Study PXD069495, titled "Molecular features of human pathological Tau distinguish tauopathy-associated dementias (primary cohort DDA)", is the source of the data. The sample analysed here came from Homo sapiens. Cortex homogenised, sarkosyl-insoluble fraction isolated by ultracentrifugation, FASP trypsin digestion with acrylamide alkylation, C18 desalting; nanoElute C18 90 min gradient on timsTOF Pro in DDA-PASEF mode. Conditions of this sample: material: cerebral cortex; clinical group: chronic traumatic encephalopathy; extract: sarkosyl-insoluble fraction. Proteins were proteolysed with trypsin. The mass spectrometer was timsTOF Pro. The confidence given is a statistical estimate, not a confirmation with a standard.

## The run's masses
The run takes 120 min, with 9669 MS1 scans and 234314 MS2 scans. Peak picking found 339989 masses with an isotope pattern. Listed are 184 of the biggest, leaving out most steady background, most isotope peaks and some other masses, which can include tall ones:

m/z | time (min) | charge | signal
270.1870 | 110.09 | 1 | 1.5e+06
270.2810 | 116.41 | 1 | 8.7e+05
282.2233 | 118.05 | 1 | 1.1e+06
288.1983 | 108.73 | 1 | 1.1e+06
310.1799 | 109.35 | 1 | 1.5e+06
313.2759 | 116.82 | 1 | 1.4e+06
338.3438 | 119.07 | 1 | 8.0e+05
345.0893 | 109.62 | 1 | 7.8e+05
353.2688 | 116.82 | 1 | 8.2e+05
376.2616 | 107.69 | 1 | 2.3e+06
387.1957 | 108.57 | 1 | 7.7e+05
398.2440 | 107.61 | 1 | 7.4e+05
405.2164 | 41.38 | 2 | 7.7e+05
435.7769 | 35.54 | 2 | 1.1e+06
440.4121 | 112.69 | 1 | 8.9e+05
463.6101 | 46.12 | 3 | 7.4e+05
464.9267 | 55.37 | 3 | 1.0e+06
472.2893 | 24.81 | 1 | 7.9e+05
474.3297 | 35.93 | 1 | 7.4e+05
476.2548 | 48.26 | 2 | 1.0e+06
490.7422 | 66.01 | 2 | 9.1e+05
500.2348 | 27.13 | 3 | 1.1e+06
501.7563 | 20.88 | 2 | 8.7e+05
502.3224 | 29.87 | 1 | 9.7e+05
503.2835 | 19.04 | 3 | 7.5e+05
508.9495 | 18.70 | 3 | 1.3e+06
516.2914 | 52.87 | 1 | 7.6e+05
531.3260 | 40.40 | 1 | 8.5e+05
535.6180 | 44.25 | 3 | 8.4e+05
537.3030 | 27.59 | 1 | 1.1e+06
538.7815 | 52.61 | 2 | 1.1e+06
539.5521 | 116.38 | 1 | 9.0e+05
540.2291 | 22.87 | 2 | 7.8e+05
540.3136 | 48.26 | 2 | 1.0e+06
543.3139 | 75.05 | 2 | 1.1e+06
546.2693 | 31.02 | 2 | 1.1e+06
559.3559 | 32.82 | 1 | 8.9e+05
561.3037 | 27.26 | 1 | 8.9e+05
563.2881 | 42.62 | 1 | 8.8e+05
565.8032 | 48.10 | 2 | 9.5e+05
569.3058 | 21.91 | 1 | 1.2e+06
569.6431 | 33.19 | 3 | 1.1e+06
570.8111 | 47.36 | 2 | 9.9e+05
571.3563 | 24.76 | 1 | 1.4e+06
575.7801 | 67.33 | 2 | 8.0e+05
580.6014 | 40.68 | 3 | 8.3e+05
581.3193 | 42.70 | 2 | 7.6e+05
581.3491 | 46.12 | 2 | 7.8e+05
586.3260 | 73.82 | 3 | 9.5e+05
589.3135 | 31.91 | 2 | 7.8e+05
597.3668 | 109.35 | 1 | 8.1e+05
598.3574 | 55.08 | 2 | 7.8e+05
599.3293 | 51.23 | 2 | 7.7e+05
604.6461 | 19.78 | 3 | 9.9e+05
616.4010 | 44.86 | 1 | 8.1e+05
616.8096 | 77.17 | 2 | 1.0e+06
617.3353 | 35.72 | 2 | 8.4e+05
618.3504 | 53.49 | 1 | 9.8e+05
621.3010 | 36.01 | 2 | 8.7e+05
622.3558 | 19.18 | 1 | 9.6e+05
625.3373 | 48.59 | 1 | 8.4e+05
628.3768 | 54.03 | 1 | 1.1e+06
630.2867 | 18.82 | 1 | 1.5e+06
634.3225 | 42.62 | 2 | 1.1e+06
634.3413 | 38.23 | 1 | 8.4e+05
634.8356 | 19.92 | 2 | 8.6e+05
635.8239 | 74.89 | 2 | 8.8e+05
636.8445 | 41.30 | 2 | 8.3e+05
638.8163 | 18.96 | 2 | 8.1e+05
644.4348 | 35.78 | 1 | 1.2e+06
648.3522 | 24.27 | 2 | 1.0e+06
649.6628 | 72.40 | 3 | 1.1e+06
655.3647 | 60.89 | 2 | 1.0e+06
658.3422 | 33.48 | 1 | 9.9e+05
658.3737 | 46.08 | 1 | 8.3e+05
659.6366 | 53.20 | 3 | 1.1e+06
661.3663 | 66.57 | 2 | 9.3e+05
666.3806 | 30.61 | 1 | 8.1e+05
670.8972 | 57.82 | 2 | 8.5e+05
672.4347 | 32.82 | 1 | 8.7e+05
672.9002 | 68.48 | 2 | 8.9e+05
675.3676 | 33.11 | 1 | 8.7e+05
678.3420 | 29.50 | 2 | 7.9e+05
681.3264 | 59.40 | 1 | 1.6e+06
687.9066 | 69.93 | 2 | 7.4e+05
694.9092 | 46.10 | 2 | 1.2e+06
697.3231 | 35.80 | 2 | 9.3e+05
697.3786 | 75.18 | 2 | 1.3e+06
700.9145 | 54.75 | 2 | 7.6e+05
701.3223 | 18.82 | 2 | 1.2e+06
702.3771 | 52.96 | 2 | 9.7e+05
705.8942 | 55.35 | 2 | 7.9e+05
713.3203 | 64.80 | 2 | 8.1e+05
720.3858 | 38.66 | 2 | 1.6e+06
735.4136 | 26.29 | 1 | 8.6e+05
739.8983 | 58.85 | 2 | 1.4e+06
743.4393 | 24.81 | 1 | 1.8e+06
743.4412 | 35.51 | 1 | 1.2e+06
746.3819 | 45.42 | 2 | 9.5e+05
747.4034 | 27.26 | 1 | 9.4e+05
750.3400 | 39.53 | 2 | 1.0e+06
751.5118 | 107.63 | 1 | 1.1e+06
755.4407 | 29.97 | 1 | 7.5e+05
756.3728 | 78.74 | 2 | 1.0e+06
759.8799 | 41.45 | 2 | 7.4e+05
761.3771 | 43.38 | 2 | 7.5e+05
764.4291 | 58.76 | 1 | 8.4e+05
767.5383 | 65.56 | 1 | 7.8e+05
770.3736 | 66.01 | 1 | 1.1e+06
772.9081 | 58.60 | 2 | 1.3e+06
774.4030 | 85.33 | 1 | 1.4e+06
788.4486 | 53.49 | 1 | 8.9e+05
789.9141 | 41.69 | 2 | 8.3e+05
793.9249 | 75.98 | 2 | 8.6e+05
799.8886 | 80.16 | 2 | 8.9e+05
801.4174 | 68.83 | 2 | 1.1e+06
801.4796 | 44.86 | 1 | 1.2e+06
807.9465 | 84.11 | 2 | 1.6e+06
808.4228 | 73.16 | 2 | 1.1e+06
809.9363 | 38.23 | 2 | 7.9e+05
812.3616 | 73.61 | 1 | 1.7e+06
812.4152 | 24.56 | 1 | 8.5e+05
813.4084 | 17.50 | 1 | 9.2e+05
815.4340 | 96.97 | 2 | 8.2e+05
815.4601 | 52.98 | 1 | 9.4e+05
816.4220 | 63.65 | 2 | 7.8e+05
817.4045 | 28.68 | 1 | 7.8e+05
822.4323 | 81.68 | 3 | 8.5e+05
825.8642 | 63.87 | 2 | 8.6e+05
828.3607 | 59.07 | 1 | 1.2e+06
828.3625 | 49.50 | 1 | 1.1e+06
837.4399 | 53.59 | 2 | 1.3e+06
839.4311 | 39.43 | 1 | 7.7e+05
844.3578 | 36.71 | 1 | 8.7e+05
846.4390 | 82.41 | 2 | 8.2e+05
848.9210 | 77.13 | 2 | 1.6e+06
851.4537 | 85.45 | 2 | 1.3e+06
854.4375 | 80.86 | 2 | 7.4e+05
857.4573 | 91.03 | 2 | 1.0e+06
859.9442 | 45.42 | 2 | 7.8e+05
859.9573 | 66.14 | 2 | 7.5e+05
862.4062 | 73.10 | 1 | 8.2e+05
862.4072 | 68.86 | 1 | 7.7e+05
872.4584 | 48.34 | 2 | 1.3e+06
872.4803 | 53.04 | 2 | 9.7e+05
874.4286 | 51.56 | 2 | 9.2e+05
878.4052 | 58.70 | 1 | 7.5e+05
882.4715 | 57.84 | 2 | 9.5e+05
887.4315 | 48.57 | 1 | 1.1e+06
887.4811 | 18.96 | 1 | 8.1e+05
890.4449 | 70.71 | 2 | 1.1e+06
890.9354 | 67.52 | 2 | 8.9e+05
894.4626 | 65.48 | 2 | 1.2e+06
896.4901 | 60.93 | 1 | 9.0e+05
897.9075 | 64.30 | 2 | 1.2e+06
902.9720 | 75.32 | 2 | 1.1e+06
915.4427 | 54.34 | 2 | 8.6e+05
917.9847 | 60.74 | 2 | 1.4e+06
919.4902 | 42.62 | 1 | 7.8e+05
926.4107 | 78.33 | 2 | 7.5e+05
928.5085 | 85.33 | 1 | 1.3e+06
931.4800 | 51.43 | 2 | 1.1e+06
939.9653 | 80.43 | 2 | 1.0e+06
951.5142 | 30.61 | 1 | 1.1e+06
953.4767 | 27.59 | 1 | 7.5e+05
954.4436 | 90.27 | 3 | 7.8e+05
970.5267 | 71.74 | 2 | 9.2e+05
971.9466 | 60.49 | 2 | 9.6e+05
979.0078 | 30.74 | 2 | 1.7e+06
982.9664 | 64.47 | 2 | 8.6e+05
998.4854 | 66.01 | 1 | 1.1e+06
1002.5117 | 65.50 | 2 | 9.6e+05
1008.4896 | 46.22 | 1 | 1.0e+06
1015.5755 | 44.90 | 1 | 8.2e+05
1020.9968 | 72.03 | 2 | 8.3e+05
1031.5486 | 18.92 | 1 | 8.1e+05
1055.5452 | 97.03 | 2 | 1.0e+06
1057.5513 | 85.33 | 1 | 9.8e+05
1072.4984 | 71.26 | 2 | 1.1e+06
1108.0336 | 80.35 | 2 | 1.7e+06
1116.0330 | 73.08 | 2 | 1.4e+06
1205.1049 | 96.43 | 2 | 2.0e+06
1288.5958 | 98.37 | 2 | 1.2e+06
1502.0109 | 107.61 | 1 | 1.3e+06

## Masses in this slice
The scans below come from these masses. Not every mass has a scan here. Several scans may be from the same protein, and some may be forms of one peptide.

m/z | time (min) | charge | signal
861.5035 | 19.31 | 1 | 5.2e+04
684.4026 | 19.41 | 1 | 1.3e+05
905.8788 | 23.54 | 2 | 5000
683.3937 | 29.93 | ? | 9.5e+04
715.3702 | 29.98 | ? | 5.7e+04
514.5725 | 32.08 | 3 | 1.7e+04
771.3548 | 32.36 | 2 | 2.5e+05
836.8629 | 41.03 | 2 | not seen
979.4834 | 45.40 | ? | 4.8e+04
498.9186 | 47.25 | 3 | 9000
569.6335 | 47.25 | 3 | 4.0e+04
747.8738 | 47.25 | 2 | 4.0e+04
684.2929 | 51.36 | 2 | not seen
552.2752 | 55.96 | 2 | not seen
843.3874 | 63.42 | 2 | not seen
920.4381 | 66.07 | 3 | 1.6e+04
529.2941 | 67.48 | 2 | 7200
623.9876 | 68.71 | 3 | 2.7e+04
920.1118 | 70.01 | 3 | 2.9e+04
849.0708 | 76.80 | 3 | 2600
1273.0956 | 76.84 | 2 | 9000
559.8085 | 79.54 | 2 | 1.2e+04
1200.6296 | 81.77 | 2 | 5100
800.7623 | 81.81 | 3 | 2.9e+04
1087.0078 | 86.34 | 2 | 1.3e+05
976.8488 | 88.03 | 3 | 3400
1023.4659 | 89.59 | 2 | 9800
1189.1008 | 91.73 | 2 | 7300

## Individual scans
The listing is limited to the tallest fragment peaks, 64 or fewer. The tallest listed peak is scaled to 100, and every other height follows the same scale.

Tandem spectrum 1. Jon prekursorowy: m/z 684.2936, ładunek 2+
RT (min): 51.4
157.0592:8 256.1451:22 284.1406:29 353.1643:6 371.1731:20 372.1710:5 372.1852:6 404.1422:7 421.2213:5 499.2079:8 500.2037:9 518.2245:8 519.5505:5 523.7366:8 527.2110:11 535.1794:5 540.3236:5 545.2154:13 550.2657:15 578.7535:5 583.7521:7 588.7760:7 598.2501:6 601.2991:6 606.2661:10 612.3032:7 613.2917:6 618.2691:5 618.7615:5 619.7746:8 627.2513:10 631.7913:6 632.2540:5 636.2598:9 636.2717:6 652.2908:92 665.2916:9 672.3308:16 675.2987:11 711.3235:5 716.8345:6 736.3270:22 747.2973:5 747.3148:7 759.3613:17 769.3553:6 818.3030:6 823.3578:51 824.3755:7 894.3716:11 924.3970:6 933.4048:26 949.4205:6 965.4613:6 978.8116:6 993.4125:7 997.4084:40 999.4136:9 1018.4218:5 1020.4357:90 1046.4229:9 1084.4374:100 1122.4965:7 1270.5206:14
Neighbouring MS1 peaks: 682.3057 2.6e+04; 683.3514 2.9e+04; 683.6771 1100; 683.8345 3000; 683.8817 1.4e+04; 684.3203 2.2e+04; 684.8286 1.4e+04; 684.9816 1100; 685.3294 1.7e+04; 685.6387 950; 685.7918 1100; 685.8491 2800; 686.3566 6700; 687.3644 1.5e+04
Explained peaks: y3 +VM(ox)R 421.2213, y4 +E 550.2657, y5 +D 665.2916, y6 +A 736.3270, y7 +S 823.3578, y8 +C(pam) 997.4084, y8++ 499.2079, y9 +S 1084.4374, y10 +W 1270.5206, b2 +PW 284.1406, b3 +S 371.1731, b4 +C(pam) 545.2154, b5 +S 632.2540, b7 +AD 818.3030, b9 +EV 1046.4229, y6-CH4SO 672.3308, y7-CH4SO 759.3613, y8-CH4SO 933.4048, y9-CH4SO 1020.4357, y10-NH3++ 627.2513, b3-H2O 353.1643, b4-H2O 527.2110, a2 256.1451, a9 1018.4218, precursor-CH4SO++ 652.2908
First choice: PWSC(pam)SADEVM(ox)R [firm]
From: Heterogeneous nuclear ribonucleoprotein H2 (HNRNPH2, P55795)

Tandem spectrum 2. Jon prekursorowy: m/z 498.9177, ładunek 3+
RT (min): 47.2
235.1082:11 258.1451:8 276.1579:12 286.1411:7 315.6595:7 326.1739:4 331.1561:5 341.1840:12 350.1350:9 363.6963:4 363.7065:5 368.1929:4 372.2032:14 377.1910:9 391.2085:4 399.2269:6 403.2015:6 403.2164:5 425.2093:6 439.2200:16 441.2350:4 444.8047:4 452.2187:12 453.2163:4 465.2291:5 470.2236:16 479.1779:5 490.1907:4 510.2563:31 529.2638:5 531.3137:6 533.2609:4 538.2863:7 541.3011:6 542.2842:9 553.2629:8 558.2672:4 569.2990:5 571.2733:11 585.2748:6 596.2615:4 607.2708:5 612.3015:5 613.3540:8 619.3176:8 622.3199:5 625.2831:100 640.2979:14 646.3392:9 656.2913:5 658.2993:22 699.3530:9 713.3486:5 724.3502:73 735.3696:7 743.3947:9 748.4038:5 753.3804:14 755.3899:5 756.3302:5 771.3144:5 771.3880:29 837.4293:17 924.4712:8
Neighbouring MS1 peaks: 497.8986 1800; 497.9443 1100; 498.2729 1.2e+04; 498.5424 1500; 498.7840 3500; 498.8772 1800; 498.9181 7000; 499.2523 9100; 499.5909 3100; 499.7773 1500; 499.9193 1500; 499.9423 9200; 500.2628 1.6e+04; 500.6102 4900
Explained peaks: y2 +EK 276.1579, y3 +Y 439.2200, y4 +A 510.2563, y5 +D 625.2831, y6 +V 724.3502, y7 +L 837.4293, y8 +S 924.4712, y12++ 699.3530, b3 +PDK 341.1840, b4 +E 470.2236, b5 +T 571.2733, b5++ 286.1411, b6 +S 658.2993, b7 +L 771.3880, y2-H2O 258.1451, y5-H2O 607.2708, b4-H2O 452.2187, b5-H2O 553.2629, b6-H2O 640.2979, b7-H2O 753.3804, b7-H2O++ 377.1910, a7 743.3947, int AY 235.1082, int DAY 350.1350, int LVDA 399.2269, int DAYE 479.1779
First choice: PDKETSLVDAYEK [firm]
From: Dihydropyrimidinase-related protein 5 (DPYSL5, Q9BPU6)

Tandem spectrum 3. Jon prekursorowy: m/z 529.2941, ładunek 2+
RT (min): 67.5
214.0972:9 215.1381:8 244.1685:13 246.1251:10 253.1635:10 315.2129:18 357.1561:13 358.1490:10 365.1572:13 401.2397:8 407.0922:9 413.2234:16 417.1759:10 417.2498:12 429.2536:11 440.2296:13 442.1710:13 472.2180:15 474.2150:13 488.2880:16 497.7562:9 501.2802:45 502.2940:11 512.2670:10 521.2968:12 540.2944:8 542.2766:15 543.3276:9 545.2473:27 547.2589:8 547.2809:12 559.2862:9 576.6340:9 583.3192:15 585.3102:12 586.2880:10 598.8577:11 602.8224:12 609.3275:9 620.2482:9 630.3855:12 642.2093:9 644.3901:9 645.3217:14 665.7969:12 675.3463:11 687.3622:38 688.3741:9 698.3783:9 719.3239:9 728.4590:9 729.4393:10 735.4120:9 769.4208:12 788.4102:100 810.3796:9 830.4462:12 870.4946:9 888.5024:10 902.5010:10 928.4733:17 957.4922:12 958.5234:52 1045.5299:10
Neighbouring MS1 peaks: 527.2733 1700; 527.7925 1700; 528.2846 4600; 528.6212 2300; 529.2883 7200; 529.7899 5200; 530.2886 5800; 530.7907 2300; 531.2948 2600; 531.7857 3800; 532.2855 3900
Explained peaks: y2 +PK 244.1685, y4 +WA 501.2802, y5 +W 687.3622, y6 +T 788.4102, y8 +GI 958.5234, int TWW 474.2150, int TWWA 545.2473
First choice: VGITWWAPK [firm]
From: Dihydropyrimidinase-related protein 5 (DPYSL5, Q9BPU6)

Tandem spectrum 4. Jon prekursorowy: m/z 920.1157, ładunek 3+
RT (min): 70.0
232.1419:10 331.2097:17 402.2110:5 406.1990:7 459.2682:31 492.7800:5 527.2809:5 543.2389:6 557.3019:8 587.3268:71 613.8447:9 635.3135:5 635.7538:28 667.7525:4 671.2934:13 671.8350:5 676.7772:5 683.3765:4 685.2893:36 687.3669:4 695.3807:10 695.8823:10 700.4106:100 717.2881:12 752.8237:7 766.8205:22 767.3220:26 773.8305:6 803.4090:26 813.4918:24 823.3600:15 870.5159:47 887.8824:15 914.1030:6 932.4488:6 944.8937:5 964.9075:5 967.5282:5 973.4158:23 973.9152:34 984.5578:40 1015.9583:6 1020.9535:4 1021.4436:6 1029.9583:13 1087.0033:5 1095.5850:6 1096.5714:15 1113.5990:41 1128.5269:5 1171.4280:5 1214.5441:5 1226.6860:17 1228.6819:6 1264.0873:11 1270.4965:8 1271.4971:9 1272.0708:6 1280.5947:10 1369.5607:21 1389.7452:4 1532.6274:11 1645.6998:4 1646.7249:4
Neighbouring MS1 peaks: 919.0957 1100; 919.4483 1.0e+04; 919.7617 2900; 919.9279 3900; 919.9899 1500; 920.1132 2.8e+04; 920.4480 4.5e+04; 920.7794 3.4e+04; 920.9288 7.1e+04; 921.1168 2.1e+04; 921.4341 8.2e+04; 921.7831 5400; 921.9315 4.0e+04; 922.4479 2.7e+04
Explained peaks: y2 +GR 232.1419, y3 +V 331.2097, y4 +Q 459.2682, y5 +Q 587.3268, y6 +I 700.4106, y7 +I 813.4918, y8 +G 870.5159, y9 +N 984.5578, y9++ 492.7800, y10 +E 1113.5990, y10++ 557.3019, y11 +I 1226.6860, y11++ 613.8447, y12 +Y 1389.7452, y12++ 695.3807, y22++ 1280.5947, b5 543.2389, b6 +C(pam) 717.2881, b11 1270.4965, b11++ 635.7538, b12 +V 1369.5607, b12++ 685.2893, b13 +Y 1532.6274, b13++ 766.8205, b14 +I 1645.6998, b14++ 823.3600, b15++ +E 887.8824, b16++ +N 944.8937, b17++ +G 973.4158, b18++ +I 1029.9583, b21++ +IQQ 1214.5441, b22++ +V 1264.0873, y6-NH3 683.3765, y9-NH3 967.5282, y10-H2O 1095.5850, y10-NH3 1096.5714, y22-NH3++ 1272.0708, b12-NH3++ 676.7772, b17-NH3++ 964.9075, b18-H2O++ 1020.9535, b18-NH3++ 1021.4436, precursor-H2O+++ 914.1030, int YIE 406.1990, y12++ isotope 695.8823, b13++ isotope 767.3220, b17++ isotope 973.9152, b11 isotope 1271.4971
First choice: VVNDDC(pam)THEADVYIENGIIQQVGR [firm]
From: Dihydropyrimidinase-related protein 5 (DPYSL5, Q9BPU6)

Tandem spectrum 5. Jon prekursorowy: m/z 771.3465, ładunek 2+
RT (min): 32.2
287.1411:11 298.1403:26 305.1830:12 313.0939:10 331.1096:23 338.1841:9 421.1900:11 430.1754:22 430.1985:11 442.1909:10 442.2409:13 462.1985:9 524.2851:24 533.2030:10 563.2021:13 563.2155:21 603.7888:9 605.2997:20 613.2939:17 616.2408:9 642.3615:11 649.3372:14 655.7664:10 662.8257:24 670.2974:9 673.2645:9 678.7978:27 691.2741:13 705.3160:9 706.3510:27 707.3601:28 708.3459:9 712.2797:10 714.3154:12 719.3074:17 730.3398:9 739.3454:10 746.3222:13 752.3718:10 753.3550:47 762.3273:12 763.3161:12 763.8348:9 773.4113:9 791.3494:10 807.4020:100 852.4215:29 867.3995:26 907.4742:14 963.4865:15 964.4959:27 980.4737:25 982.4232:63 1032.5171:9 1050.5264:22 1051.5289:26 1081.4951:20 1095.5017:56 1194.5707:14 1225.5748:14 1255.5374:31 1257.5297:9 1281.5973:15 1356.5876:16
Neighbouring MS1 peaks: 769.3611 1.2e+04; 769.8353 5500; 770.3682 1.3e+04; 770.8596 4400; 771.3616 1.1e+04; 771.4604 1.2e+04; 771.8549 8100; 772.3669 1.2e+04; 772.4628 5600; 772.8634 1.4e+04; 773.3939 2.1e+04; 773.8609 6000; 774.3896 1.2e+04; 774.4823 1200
Explained peaks: y3 +GTK 305.1830, y4 +H 442.2409, y5 +Y 605.2997, y6 +F 752.3718, y7 +D 867.3995, y8 +D 982.4232, y9 +V 1081.4951, y10 +C(pam) 1255.5374, y11 +T 1356.5876, y11++ 678.7978, y12++ +A 714.3154, y12-H2O++ 705.3160, precursor-H2O++ 762.3273
First choice: NATC(pam)VDDFYHGTK [firm]
From: Dihydropyrimidinase-related protein 5 (DPYSL5, Q9BPU6)

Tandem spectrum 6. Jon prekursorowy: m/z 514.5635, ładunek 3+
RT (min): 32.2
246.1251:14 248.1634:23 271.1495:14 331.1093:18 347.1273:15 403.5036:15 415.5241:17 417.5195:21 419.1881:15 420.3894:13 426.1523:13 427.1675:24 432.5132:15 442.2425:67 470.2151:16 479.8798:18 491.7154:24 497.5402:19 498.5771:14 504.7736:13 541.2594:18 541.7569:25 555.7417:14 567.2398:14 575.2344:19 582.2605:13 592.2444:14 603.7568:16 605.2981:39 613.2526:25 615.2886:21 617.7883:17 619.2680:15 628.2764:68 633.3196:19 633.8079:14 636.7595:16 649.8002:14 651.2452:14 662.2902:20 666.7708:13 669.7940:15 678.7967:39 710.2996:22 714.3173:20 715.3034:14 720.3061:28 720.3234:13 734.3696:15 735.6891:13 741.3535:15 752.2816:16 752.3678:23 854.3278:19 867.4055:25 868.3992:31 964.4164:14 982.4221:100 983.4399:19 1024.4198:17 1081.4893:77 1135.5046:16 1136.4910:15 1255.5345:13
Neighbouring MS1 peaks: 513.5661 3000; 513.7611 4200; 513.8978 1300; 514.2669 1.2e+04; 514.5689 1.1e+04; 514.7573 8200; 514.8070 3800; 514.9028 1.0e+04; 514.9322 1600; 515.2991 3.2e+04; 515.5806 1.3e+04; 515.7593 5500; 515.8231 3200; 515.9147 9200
The same neutral mass as scan 5, at another charge and at about the same time. Recurring here: scan 5's y5, y6, y7, y8, y9, y10, y11++ and y12++.
Explained peaks: y2 +TK 248.1634, y4 +HG 442.2425, y5 +Y 605.2981, y6 +F 752.3678, y7 +D 867.4055, y8 +D 982.4221, y8++ 491.7154, y9 +V 1081.4893, y9++ 541.2594, y10 +C(pam) 1255.5345, y10++ 628.2764, y11++ +T 678.7967, y12++ +A 714.3173, y6-H2O 734.3696, y8-H2O 964.4164, y10-H2O++ 619.2680, y11-H2O++ 669.7940
First choice: NATC(pam)VDDFYHGTK [firm]
From: Dihydropyrimidinase-related protein 5 (DPYSL5, Q9BPU6)

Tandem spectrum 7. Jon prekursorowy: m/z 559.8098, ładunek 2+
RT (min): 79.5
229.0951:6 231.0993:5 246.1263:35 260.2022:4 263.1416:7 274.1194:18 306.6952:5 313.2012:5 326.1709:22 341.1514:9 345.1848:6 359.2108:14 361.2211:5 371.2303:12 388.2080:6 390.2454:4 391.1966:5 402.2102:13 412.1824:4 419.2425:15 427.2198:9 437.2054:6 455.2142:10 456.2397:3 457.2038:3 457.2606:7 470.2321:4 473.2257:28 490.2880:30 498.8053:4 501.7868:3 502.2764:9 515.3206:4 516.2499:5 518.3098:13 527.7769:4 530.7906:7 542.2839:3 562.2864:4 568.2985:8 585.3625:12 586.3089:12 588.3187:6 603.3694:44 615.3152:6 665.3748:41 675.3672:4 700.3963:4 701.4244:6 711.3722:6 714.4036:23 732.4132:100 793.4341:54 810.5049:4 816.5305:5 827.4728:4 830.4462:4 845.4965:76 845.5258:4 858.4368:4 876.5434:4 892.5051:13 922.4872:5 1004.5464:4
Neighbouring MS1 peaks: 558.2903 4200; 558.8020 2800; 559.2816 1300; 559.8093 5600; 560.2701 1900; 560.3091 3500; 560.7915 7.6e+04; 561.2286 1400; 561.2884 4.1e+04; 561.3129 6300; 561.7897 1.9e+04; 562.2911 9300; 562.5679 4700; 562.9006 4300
Explained peaks: no assignments
First choice: not identified

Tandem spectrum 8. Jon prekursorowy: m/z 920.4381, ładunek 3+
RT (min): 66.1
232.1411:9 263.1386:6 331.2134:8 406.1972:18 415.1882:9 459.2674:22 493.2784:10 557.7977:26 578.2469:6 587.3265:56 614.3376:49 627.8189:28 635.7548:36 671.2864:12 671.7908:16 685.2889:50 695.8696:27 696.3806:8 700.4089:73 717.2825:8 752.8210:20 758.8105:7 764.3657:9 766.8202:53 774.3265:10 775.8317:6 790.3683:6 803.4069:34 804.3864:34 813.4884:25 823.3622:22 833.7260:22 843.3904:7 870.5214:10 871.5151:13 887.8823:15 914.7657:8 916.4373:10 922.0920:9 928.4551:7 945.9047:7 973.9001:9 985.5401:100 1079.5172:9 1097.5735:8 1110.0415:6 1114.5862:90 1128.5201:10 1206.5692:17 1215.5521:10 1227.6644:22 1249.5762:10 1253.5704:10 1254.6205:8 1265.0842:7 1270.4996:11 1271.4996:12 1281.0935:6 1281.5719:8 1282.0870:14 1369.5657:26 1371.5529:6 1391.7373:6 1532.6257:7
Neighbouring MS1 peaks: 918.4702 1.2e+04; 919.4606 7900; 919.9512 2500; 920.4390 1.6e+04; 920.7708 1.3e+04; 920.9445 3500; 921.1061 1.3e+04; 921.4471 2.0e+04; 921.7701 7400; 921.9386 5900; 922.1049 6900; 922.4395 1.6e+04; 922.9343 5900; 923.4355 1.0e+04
Relative to scan 4, the neutral mass is about 0.97 Da heavier. Recurring here: scan 4's b15++, y2, y3, y4, y5, y6, y7 and y8. Shifted by that mass, divided by the ion's charge: that scan's b17++ to 973.9001, y9 to 985.5401, y10 to 1114.5862, y10++ to 557.7977, y11 to 1227.6644.
Explained peaks: y2 +GR 232.1411, y3 +V 331.2134, y4 +Q 459.2674, y5 +Q 587.3265, y6 +I 700.4089, y7 +I 813.4884, y8 +G 870.5214, y9 +N(deam) 985.5401, y9++ 493.2784, y10 +E 1114.5862, y10++ 557.7977, y11 +I 1227.6644, y11++ 614.3376, y12++ +Y 695.8696, y22++ 1281.0935, b6 717.2825, b10++ 578.2469, b11 +D 1270.4996, b11++ 635.7548, b12 +V 1369.5657, b12++ 685.2889, b13 +Y 1532.6257, b13++ 766.8202, b14++ +I 823.3622, b15++ +E 887.8823, b17++ +N(deam)G 973.9001, y10-NH3 1097.5735, y21-NH3++ 1215.5521, precursor-NH3+++ 914.7657, int VY 263.1386, int YIE 406.1972, b11 isotope 1271.4996
First choice: VVNDDC(pam)THEADVYIEN(deam)GIIQQVGR [good]
From: Dihydropyrimidinase-related protein 5 (DPYSL5, Q9BPU6)

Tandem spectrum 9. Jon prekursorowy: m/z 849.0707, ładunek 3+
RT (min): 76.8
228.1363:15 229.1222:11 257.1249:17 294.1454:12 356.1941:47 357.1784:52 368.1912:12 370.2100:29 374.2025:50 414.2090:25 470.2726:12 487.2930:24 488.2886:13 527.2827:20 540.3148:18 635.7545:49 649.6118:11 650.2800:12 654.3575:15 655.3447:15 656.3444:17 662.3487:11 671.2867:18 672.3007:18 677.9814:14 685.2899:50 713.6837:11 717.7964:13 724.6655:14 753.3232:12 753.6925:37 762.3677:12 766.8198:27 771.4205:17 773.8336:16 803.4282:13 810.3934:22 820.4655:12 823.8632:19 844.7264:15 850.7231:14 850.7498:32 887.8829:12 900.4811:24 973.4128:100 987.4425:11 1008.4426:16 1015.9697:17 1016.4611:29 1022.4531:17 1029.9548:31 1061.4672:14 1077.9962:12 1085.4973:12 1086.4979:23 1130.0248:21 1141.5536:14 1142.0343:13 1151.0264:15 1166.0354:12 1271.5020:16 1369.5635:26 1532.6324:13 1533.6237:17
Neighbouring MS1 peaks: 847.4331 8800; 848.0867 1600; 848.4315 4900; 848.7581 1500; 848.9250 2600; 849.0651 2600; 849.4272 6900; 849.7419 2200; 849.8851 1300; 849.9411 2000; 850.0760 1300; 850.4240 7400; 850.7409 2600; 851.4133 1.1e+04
Relative to scan 4, the neutral mass is about 213.13 Da lighter. Recurring here: that scan's b11++, b12, b12++, b13, b13++, b15++, b17++ and b18++. Shifted by that mass: scan 4's y10 to 900.4811 (y8 here).
Explained peaks: y3 +QQV 374.2025, y4 +I 487.2930, y8 900.4811, b11++ 635.7545, b12 +V 1369.5635, b12++ 685.2899, b13 +Y 1532.6324, b13++ 766.8198, b15++ +IE 887.8829, b17++ +NG 973.4128, b18++ +I 1029.9548, b19++ +I 1086.4979, y2-H2O 228.1363, y2-NH3 229.1222, y3-H2O 356.1941, y3-NH3 357.1784, b19-NH3++ 1077.9962, int IQQ 370.2100, b13 isotope 1533.6237
First choice: VVNDDC(pam)THEADVYIENGIIQQV [good]
From: Dihydropyrimidinase-related protein 5 (DPYSL5, Q9BPU6)

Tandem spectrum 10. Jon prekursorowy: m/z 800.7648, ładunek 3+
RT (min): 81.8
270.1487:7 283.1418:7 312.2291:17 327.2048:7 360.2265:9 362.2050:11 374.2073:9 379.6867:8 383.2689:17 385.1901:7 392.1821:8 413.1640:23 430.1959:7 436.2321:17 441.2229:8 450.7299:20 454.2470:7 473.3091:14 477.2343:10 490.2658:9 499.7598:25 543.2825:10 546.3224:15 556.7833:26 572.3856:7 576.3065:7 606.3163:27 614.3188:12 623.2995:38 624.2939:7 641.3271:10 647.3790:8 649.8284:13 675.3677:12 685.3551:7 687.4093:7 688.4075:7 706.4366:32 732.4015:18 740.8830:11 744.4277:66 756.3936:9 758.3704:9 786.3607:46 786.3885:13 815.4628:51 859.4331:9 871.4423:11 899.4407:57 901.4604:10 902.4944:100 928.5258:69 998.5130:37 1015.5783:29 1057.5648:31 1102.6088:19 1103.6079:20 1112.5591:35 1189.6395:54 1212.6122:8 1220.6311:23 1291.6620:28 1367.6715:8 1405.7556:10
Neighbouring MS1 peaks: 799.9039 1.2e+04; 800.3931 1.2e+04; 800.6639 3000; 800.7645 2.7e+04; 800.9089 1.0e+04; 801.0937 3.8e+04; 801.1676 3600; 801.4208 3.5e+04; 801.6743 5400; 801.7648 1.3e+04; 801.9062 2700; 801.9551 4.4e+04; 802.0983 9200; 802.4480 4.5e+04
Explained peaks: y4 360.2265, y5 +I 473.3091, y6 +V 572.3856, y7 +D 687.4093, y8 +G 744.4277, y9 +A 815.4628, y10 +S 902.4944, y11 +I 1015.5783, y12 +S 1102.6088, y13 +S 1189.6395, b3 +THC(pam) 413.1640, b5 +PI 623.2995, b6 +Y 786.3607, b7 +L 899.4407, b8 +V 998.5130, b8++ 499.7598, b9 +N 1112.5591, b9++ 556.7833, b10++ +V 606.3163, b11++ +S 649.8284, b7-H2O++ 441.2229, b11-NH3++ 641.3271, b12-H2O 1367.6715, b13-H2O++ 740.8830, a6 758.3704, int LVN 327.2048, int PIY 374.2073, int C(pam)PI 385.1901, int YLVN 490.2658, y12 isotope 1103.6079
First choice: THC(pam)PIYLVNVSSISAGDVIAAAK [firm]
From: Dihydropyrimidinase-related protein 5 (DPYSL5, Q9BPU6)

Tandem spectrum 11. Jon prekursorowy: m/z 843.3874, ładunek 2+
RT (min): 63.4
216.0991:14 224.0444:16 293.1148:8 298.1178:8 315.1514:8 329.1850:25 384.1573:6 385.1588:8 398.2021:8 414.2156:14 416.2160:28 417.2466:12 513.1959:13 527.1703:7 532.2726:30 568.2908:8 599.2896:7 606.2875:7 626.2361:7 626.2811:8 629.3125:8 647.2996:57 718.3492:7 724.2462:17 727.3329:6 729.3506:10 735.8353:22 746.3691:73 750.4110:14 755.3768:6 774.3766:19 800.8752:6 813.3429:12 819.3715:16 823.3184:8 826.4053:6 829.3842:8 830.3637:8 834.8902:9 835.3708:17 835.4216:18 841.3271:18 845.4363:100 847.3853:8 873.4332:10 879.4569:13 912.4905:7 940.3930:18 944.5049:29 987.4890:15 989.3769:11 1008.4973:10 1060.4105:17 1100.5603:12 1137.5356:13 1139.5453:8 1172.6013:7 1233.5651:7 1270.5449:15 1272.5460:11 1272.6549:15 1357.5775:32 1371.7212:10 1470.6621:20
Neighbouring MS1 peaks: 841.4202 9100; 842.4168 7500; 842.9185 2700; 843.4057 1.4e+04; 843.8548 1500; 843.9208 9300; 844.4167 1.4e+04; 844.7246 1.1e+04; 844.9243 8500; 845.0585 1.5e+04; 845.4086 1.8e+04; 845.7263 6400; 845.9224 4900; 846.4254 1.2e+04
Explained peaks: y6 750.4110, y7 +E 879.4569, y8 +E 1008.4973, y9 +E 1137.5356, b9-H2O 989.3769
First choice: SFANEEEEAEVYLR [good]
From: ABC-type oligopeptide transporter ABCB9 (ABCB9, Q9NP78)

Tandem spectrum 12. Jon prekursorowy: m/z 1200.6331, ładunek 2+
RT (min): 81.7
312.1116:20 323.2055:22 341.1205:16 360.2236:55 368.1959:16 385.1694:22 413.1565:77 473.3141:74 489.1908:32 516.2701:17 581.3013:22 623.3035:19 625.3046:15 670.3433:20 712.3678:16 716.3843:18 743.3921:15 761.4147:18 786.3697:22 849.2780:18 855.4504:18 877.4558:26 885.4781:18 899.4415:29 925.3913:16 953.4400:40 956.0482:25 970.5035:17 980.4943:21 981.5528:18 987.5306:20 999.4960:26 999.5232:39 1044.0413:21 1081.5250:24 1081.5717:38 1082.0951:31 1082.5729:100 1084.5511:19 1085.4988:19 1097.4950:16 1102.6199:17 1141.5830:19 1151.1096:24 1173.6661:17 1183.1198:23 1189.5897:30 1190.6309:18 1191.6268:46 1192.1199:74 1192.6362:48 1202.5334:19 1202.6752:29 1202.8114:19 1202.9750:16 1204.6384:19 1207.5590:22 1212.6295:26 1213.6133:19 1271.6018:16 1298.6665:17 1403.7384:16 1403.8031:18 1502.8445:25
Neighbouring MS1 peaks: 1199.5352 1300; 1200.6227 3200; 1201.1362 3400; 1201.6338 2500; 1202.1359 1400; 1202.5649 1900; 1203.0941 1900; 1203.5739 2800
Same neutral mass as scan 10, in a different charge state and at about the same time. The peaks in common include that scan's b3, b5, b6, b7, y4, y5 and y12.
Explained peaks: y4 360.2236, y5 +I 473.3141, y12 1102.6199, y21++ 1081.5717, b3 +THC(pam) 413.1565, b5 +PI 623.3035, b6 +Y 786.3697, b7 +L 899.4415, b11 1298.6665, y10-NH3 885.4781, y22-NH3++ 1141.5830, b8-H2O 980.4943, a3 385.1694, precursor-H2O++ 1191.6268, precursor-NH3++ 1192.1199
First choice: THC(pam)PIYLVNVSSISAGDVIAAAK [good]
From: Dihydropyrimidinase-related protein 5 (DPYSL5, Q9BPU6)

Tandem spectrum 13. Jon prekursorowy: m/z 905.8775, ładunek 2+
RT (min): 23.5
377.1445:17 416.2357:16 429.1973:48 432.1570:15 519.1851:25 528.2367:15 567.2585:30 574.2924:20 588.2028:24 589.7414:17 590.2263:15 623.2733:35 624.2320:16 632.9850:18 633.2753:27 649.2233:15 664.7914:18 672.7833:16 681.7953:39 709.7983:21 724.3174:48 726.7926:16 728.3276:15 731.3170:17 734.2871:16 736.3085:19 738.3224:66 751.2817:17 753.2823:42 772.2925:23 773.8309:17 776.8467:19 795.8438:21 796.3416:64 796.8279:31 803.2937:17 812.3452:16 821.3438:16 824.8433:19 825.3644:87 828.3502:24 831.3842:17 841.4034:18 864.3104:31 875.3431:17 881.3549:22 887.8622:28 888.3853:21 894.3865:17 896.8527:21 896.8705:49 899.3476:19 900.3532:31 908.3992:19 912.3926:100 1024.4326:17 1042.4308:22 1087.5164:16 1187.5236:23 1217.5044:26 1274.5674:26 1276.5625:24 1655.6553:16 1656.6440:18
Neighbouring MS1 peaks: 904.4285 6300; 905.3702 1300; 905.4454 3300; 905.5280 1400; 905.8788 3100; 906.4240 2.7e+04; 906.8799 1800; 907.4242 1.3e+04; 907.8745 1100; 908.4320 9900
Explained peaks: y3 +C(pam)VH 429.1973, y5 +GH 623.2733, y6 +T 724.3174, y7 +T 825.3644, y8 +S 912.3926, y10 +FQ 1187.5236, y11 +S 1274.5674, y13++ +GS 709.7983, y14++ +G 738.3224, y15++ +D 795.8438, b7 624.2320, b9 +FQ 899.3476, b16 1655.6553, b16++ 828.3502, y8-H2O 894.3865, y12-NH3++ 672.7833, b5-H2O 432.1570, b6-H2O 519.1851, b8-H2O 753.2823, b9-H2O 881.3549, precursor-H2O++ 896.8705
First choice: YGDGGSSFQSTTGHC(pam)VH [firm]
From: Heterogeneous nuclear ribonucleoprotein H2 (HNRNPH2, P55795)

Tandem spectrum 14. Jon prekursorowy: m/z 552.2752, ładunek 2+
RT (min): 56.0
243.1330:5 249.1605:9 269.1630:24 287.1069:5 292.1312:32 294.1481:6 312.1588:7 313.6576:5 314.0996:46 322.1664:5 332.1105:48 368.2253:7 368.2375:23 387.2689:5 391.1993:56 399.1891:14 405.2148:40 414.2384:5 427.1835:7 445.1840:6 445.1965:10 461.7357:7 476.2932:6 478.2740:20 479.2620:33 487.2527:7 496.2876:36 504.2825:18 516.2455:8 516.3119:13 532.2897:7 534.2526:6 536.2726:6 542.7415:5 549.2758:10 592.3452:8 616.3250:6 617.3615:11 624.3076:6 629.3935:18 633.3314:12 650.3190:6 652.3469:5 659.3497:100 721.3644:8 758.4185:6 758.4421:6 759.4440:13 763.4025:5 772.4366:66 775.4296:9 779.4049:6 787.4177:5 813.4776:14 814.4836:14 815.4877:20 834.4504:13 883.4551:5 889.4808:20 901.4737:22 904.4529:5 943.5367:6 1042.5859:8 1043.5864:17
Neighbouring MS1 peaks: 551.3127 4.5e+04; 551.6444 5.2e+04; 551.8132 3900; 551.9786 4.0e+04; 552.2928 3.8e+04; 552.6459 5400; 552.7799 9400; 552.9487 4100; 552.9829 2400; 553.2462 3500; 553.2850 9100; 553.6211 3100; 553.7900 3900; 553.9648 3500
Explained peaks: y2 +LH 269.1630, y3 +V 368.2253, y4 +Q 496.2876, y5 +Y 659.3497, y6 +L 772.4366, y7 +E 901.4737, b3 +DSE 332.1105, b4 +L 445.1965, y4-H2O 478.2740, y4-NH3 479.2620, y7-H2O 883.4551, b3-H2O 314.0996, b4-H2O 427.1835, int EL 243.1330, int YQ 292.1312, int YQV 391.1993, int LYQ 405.2148, int LYQV 504.2825, int ELYQ 534.2526
First choice: DSELYQVLH [firm]
From: Dihydropyrimidinase-related protein 5 (DPYSL5, Q9BPU6)

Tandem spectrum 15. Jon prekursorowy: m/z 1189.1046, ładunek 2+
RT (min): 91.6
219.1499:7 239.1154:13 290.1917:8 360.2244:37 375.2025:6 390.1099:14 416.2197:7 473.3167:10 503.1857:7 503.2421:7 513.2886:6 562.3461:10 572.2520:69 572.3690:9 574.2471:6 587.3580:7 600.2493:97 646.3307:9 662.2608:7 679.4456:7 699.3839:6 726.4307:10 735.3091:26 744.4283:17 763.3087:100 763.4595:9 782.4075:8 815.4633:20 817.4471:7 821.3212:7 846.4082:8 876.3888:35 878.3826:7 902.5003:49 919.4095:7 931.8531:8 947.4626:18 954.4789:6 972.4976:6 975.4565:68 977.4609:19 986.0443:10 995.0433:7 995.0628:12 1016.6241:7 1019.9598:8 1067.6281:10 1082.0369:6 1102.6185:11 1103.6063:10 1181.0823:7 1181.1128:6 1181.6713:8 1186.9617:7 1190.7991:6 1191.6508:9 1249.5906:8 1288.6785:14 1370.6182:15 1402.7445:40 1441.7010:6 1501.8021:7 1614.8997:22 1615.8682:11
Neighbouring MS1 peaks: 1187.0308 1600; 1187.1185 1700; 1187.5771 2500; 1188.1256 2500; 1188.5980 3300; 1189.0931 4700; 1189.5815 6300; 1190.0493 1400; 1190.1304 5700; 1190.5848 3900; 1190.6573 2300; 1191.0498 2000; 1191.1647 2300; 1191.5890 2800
Compared with scan 12, the neutral mass is about 23.06 Da lighter. Shared peaks include scan 12's y4, y5 and y12. Shifted by that mass: scan 12's b3 to 390.1099, b5 to 600.2493, b6 to 763.3087, b7 to 876.3888.
Explained peaks: y4 360.2244, y5 +I 473.3167, y6 +V 572.3690, y8 +GD 744.4283, y9 +A 815.4633, y10 +S 902.5003, y12 +SI 1102.6185, y15 +NVS 1402.7445, y16 +V 1501.8021, y17 +L 1614.8997, b2 +TH 239.1154, b3 +C(triox) 390.1099, b5 +PI 600.2493, b6 +Y 763.3087, b7 +L 876.3888, b8 +V 975.4565, y20-NH3++ 986.0443, a5 572.2520, a6 735.3091, a8 947.4626
First choice: THC(triox)PIYLVNVSSISAGDVIAAAK [good]
From: Dihydropyrimidinase-related protein 5 (DPYSL5, Q9BPU6)

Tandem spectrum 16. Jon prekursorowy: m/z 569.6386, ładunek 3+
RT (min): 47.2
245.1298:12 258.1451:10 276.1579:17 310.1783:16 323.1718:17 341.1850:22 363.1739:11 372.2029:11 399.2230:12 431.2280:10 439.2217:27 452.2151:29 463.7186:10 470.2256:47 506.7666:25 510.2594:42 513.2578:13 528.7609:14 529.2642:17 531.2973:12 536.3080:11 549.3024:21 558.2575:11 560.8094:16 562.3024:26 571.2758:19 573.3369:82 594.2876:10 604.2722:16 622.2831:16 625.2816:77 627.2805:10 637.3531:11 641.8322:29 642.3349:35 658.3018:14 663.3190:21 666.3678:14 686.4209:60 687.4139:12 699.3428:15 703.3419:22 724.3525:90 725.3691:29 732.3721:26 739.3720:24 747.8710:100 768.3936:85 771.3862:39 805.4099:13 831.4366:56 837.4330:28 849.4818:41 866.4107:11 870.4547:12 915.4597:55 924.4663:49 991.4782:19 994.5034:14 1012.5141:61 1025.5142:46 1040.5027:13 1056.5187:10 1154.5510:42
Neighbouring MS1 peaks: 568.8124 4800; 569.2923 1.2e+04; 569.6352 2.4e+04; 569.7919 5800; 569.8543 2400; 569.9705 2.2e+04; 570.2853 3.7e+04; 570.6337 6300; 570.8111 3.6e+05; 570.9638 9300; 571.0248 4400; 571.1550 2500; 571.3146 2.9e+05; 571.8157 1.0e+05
Relative to scan 2, the neutral mass is about 212.16 Da heavier. The two peak together, so the shorter may have broken off the longer in the ion source. The peaks in common include scan 2's y2, y3, y4, y5, y6, y7, y8 and y12++. Moved by the same mass: that scan's b6 to 870.4547 (b8 here).
Explained peaks: y2 +EK 276.1579, y3 +Y 439.2217, y4 +A 510.2594, y5 +D 625.2816, y6 +V 724.3525, y7 +L 837.4330, y8 +S 924.4663, y9 +T 1025.5142, y9++ 513.2578, y10 +E 1154.5510, y11++ +K 641.8322, y12++ +D 699.3428, y13++ +P 747.8710, b8 870.4547, y2-H2O 258.1451, b5-NH3 536.3080, int LVDA 399.2230, int PDKE 470.2256, int PDKET 571.2758, int PDKETS 658.3018, y11++ isotope 642.3349
First choice: VLPDKETSLVDAYEK [firm]
From: Dihydropyrimidinase-related protein 5 (DPYSL5, Q9BPU6)

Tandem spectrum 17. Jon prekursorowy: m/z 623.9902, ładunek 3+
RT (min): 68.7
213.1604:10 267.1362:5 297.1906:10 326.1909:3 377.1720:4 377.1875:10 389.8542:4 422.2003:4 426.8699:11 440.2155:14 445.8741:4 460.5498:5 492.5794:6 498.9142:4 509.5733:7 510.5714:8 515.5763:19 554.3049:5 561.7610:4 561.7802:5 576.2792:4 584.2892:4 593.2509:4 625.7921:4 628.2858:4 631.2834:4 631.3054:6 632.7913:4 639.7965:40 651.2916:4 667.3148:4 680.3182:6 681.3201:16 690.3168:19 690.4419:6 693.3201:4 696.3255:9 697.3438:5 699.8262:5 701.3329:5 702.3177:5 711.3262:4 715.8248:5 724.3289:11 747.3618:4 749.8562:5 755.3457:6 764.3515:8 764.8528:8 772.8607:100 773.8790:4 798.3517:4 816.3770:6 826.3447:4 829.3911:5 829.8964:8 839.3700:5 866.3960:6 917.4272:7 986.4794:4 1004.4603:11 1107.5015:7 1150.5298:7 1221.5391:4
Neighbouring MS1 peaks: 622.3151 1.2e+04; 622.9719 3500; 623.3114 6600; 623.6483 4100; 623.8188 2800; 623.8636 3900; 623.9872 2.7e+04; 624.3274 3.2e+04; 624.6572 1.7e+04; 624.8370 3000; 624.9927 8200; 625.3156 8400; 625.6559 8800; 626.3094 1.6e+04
Explained peaks: y2 +TF 267.1362, y6 816.3770, y7 +T 917.4272, y8 +S 1004.4603, y11++ +IDT 667.3148, y13++ +GG 724.3289, y14++ +P 772.8607, y14+++ 515.5763, y15++ +I 829.3911, b2 +LV 213.1604, y3-H2O 377.1875, y13-NH3++ 715.8248, y14-NH3++ 764.3515, int PGGID 440.2155, y14-NH3++ isotope 764.8528, y15++ isotope 829.8964
First choice: LVIPGGIDTSTHFHQTF [firm]
From: Dihydropyrimidinase-related protein 5 (DPYSL5, Q9BPU6)

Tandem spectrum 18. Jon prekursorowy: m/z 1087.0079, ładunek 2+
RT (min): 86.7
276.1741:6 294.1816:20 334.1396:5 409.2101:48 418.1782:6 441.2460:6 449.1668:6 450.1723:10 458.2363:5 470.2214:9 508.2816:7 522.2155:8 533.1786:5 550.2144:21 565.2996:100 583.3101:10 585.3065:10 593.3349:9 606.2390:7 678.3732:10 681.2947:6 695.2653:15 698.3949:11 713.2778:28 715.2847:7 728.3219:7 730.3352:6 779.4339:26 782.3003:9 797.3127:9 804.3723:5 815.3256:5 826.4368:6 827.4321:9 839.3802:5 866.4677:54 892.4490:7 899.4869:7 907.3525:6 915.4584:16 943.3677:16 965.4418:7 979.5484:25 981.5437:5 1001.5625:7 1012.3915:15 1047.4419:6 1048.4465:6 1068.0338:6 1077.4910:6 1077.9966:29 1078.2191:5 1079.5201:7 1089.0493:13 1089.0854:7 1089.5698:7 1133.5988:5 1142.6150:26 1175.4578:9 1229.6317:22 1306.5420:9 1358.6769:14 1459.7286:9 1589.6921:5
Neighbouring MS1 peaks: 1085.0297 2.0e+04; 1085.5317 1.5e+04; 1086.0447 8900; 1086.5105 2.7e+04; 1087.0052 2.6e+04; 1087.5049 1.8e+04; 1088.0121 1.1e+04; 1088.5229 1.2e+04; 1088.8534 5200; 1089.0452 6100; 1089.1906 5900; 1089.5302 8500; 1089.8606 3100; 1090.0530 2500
Explained peaks: no assignments
First choice: no reliable match
A peptide near this m/z would explain some peaks: FADDTYTESYISTIGVDFK, 2+, precursor 1086.50. Ions: y2 294.1816, b3 334.1396, y3 409.2101, b4 449.1668, b5 550.2144, y5 565.2996, b6 713.2778, y7 779.4339, y8 866.4677, b8 943.3677, y9 979.5484, y10 1142.6150, b11 1306.5420, y12 1358.6769, y13 1459.7286

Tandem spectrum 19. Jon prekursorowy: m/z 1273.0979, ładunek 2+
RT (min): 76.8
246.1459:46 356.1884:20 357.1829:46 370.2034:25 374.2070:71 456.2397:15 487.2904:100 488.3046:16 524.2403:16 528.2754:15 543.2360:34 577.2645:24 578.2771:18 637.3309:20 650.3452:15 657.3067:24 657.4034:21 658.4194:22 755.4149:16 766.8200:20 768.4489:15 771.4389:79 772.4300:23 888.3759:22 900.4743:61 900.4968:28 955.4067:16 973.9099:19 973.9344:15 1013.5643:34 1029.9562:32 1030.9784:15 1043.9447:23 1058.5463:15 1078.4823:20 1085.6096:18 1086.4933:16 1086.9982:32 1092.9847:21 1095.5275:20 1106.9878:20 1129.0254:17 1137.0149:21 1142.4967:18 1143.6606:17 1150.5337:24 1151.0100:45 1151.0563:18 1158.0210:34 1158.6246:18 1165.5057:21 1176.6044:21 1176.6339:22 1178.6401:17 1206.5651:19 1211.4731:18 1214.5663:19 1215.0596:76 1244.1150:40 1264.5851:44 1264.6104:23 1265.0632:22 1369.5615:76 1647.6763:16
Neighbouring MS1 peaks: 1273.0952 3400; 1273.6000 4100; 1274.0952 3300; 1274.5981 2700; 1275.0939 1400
Same neutral mass as scan 9, at another charge and at about the same time. The peaks in common include that scan's b12, b13++, b18++, b19++, y3, y4 and y8.
Explained peaks: y2 +QV 246.1459, y3 +Q 374.2070, y4 +I 487.2904, y6 +GI 657.4034, y7 +N 771.4389, y8 +E 900.4743, y9 +I 1013.5643, y10 +Y 1176.6339, b5 543.2360, b8 +C(pam)TH 955.4067, b12 1369.5615, b13++ +Y 766.8200, b18++ 1029.9562, b19++ +I 1086.4933, b20++ +Q 1150.5337, b21++ +Q 1214.5663, y3-NH3 357.1829, y10-H2O 1158.6246, y20-NH3++ 1165.5057, y21-NH3++ 1215.0596, precursor-NH3++ 1264.5851, b19++ isotope 1086.9982
First choice: VVNDDC(pam)THEADVYIENGIIQQV [firm]
From: Dihydropyrimidinase-related protein 5 (DPYSL5, Q9BPU6)

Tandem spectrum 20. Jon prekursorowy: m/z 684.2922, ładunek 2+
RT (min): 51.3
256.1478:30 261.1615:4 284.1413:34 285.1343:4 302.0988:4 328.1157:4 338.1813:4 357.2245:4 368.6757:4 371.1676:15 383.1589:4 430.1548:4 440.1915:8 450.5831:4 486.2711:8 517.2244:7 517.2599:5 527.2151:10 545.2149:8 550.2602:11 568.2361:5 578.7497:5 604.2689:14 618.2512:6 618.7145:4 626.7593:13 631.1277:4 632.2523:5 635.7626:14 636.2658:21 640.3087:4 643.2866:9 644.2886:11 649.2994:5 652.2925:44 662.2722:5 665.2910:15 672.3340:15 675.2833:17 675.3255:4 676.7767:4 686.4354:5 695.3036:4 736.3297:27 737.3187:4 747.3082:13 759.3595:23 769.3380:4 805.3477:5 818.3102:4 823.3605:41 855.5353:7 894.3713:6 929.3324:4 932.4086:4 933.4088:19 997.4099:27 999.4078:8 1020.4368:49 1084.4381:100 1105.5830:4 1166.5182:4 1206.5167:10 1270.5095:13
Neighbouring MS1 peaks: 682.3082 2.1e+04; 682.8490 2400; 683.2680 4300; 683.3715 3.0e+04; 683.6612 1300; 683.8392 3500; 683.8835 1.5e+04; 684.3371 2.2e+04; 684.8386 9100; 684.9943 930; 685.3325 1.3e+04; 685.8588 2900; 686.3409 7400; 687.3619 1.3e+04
Same precursor as scan 1 and at about the same time. The peaks in common include that scan's b7, y4, y5, y6, y7, y8, y9 and y10.
Explained peaks: y4 550.2602, y5 +D 665.2910, y6 +A 736.3297, y6++ 368.6757, y7 +S 823.3605, y8 +C(pam) 997.4099, y9 +S 1084.4381, y10 +W 1270.5095, y10++ 635.7626, b2 +PW 284.1413, b3 +S 371.1676, b4 +C(pam) 545.2149, b5 +S 632.2523, b7 +AD 818.3102, y3-CH4SO 357.2245, y6-CH4SO 672.3340, y7-CH4SO 759.3595, y7-H2O 805.3477, y8-CH4SO 933.4088, y9-CH4SO 1020.4368, y10-CH4SO 1206.5167, y10-H2O++ 626.7593, b4-H2O 527.2151, b8-H2O 929.3324, a2 256.1478, a4 517.2244, precursor-CH4SO++ 652.2925, precursor-H2O++ 675.2833, y10++ isotope 636.2658
First choice: PWSC(pam)SADEVM(ox)R [firm]
From: Heterogeneous nuclear ribonucleoprotein H2 (HNRNPH2, P55795)

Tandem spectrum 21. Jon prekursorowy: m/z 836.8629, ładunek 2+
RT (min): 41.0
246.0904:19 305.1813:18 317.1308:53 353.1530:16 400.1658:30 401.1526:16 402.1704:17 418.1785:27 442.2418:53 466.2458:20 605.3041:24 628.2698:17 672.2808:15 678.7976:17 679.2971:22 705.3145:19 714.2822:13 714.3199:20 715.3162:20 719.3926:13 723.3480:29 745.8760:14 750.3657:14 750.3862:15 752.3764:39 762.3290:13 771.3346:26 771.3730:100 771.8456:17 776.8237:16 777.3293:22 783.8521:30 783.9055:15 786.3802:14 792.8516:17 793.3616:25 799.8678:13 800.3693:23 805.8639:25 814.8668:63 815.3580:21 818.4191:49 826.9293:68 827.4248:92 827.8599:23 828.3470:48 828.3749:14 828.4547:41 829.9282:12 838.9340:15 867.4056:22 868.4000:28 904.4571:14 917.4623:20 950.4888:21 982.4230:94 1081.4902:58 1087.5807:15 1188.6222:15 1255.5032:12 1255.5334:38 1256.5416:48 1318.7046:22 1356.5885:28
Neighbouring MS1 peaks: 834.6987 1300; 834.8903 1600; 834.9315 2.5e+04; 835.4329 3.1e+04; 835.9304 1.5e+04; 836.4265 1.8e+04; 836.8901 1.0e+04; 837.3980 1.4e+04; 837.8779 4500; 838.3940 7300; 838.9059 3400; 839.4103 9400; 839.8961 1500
Compared with scan 5, this peptide measures about 131.03 Da heavier. Recurring here: scan 5's y6, y7, y8, y9, y10, y11, y11++ and y12++.
Explained peaks: y3 +GTK 305.1813, y4 +H 442.2418, y5 +Y 605.3041, y6 +F 752.3764, y7 +D 867.4056, y8 +D 982.4230, y9 +V 1081.4902, y10 +C(pam) 1255.5334, y10++ 628.2698, y11 +T 1356.5885, y11++ 678.7976, y12++ +A 714.3199, y13++ +N 771.3346, b2 +MN 246.0904, b3 +A 317.1308, b4 +T 418.1785, y12-H2O++ 705.3145, y13-H2O++ 762.3290, b4-H2O 400.1658, b4-NH3 401.1526, precursor-H2O++ 827.8599, precursor-NH3++ 828.3470, y11++ isotope 679.2971, y10 isotope 1256.5416
First choice: MNATC(pam)VDDFYHGTK [firm]
From: Dihydropyrimidinase-related protein 5 (DPYSL5, Q9BPU6)

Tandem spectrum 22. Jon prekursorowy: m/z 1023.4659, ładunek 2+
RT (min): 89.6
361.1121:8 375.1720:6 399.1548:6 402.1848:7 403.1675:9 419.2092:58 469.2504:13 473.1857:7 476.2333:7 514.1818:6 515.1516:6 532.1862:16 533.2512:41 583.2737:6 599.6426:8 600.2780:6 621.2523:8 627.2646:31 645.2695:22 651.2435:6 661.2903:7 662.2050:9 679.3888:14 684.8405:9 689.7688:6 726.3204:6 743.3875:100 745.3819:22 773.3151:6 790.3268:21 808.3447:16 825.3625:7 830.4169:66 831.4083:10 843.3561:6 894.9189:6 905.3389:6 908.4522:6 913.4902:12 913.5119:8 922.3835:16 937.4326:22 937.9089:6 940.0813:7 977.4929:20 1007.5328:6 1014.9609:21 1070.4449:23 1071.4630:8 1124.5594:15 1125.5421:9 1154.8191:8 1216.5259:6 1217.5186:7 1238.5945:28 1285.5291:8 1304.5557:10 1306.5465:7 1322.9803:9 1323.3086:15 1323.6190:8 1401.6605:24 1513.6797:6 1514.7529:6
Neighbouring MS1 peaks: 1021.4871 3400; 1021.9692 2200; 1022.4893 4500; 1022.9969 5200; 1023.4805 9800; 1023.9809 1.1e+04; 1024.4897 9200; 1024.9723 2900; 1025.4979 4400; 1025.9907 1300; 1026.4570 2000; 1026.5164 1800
Explained peaks: y3 +PM(ox)R 419.2092, y4 +N 533.2512, y6 +PL 743.3875, y7 +S 830.4169, y8 +F 977.4929, y9 +F 1124.5594, y10 +N 1238.5945, y11 +Y 1401.6605, y12 +I 1514.7529, y15++ +EN(deam)D 937.4326, b5 532.1862, b6 +I 645.2695, b7 +Y 808.3447, b8 +N 922.3835, b10 +FF 1216.5259, b13 +SPL 1513.6797, y3-NH3 402.1848, y4-CH4SO 469.2504, y6-CH4SO 679.3888, y8-CH4SO 913.4902, b4-H2O 399.1548, b5-H2O 514.1818, b6-H2O 627.2646, b7-H2O 790.3268, b8-NH3 905.3389, b11-H2O 1285.5291, precursor-NH3++ 1014.9609, int EN(deam)DI 473.1857, b10 isotope 1217.5186
First choice: ATEN(deam)DIYNFFSPLNPM(ox)R [fair]; alternatively ATEN(deam)DIYNFFSPLNP(ox)MR [speculative]
The site of the modification is ambiguous.
From: Heterogeneous nuclear ribonucleoprotein H2 (HNRNPH2, P55795)

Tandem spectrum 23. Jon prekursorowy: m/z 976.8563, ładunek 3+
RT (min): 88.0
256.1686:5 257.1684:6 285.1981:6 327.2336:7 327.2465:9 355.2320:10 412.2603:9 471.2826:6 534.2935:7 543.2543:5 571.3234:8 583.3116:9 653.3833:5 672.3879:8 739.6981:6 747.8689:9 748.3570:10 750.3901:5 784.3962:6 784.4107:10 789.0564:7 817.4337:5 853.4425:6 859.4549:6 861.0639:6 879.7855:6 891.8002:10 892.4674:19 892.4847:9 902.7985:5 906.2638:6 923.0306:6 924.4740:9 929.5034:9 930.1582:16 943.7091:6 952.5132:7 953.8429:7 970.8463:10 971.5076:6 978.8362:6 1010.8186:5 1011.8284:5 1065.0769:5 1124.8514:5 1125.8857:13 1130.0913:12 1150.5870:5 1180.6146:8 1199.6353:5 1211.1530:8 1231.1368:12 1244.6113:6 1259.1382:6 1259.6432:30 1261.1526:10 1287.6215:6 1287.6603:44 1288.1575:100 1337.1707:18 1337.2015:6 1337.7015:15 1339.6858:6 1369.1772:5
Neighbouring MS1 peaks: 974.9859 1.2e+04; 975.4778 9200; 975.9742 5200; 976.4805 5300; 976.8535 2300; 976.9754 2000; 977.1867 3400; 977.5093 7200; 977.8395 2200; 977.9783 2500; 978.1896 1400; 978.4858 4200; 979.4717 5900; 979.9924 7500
Explained peaks: y8 924.4740, y13++ 747.8689, y23++ 1259.1382, y24++ +G 1287.6603, y25++ +V 1337.2015, y25+++ 891.8002, b3 +AAL 256.1686, b4 +V 355.2320, b5 +G 412.2603, b19++ 952.5132, b9-H2O 784.3962, precursor-H2O+++ 970.8463, y24++ isotope 1288.1575, y25++ isotope 1337.7015
First choice: AALVGGTTMIIGHVLPDKETSLVDAYEK [tentative]
From: Dihydropyrimidinase-related protein 5 (DPYSL5, Q9BPU6), if the peptide is right

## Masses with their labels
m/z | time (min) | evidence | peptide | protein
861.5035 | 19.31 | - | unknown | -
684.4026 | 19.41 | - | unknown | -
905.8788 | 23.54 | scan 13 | YGDGGSSFQSTTGHC(pam)VH | HNRNPH2
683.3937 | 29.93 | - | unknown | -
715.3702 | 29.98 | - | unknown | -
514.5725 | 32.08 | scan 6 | NATC(pam)VDDFYHGTK | DPYSL5
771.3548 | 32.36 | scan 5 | NATC(pam)VDDFYHGTK | DPYSL5
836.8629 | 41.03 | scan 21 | MNATC(pam)VDDFYHGTK | DPYSL5
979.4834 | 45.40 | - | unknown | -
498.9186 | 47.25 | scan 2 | PDKETSLVDAYEK | DPYSL5
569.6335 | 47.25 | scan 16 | VLPDKETSLVDAYEK | DPYSL5
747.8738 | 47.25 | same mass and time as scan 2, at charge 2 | PDKETSLVDAYEK | DPYSL5
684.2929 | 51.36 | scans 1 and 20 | PWSC(pam)SADEVM(ox)R | HNRNPH2
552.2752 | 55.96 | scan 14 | DSELYQVLH | DPYSL5
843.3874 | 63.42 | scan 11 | SFANEEEEAEVYLR | ABCB9
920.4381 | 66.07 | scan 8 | VVNDDC(pam)THEADVYIEN(deam)GIIQQVGR | DPYSL5
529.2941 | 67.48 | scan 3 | VGITWWAPK | DPYSL5
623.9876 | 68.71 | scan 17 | LVIPGGIDTSTHFHQTF | DPYSL5
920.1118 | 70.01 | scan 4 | VVNDDC(pam)THEADVYIENGIIQQVGR | DPYSL5
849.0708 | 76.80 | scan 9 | VVNDDC(pam)THEADVYIENGIIQQV | DPYSL5
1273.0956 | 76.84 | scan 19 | VVNDDC(pam)THEADVYIENGIIQQV | DPYSL5
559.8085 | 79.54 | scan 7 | unknown | -
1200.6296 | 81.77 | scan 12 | THC(pam)PIYLVNVSSISAGDVIAAAK | DPYSL5
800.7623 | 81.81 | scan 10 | THC(pam)PIYLVNVSSISAGDVIAAAK | DPYSL5
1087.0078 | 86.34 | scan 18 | unknown | -
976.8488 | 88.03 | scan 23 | AALVGGTTMIIGHVLPDKETSLVDAYEK (uncertain) | DPYSL5, if the peptide is right
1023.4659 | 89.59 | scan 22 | ATEN(deam)DIYNFFSPLNPM(ox)R (site uncertain) | HNRNPH2
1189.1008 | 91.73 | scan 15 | THC(triox)PIYLVNVSSISAGDVIAAAK | DPYSL5

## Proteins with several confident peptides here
- Scans 1, 13, 20 and 22: 3 peptides of Heterogeneous nuclear ribonucleoprotein H2 (HNRNPH2, P55795). These scans cover residues 19-29, 276-292 and 300-316 of its 449 residues.
- Scans 2, 3, 4, 5, 6, 8, 9, 10, 12, 14, 15, 16, 17, 19 and 21: 10 peptides of Dihydropyrimidinase-related protein 5 (DPYSL5, Q9BPU6). These scans cover residues 17-40, 57-87, 101-115, 132-140, 171-179 and 239-261 of its 564 residues. Scan 23 may belong here too.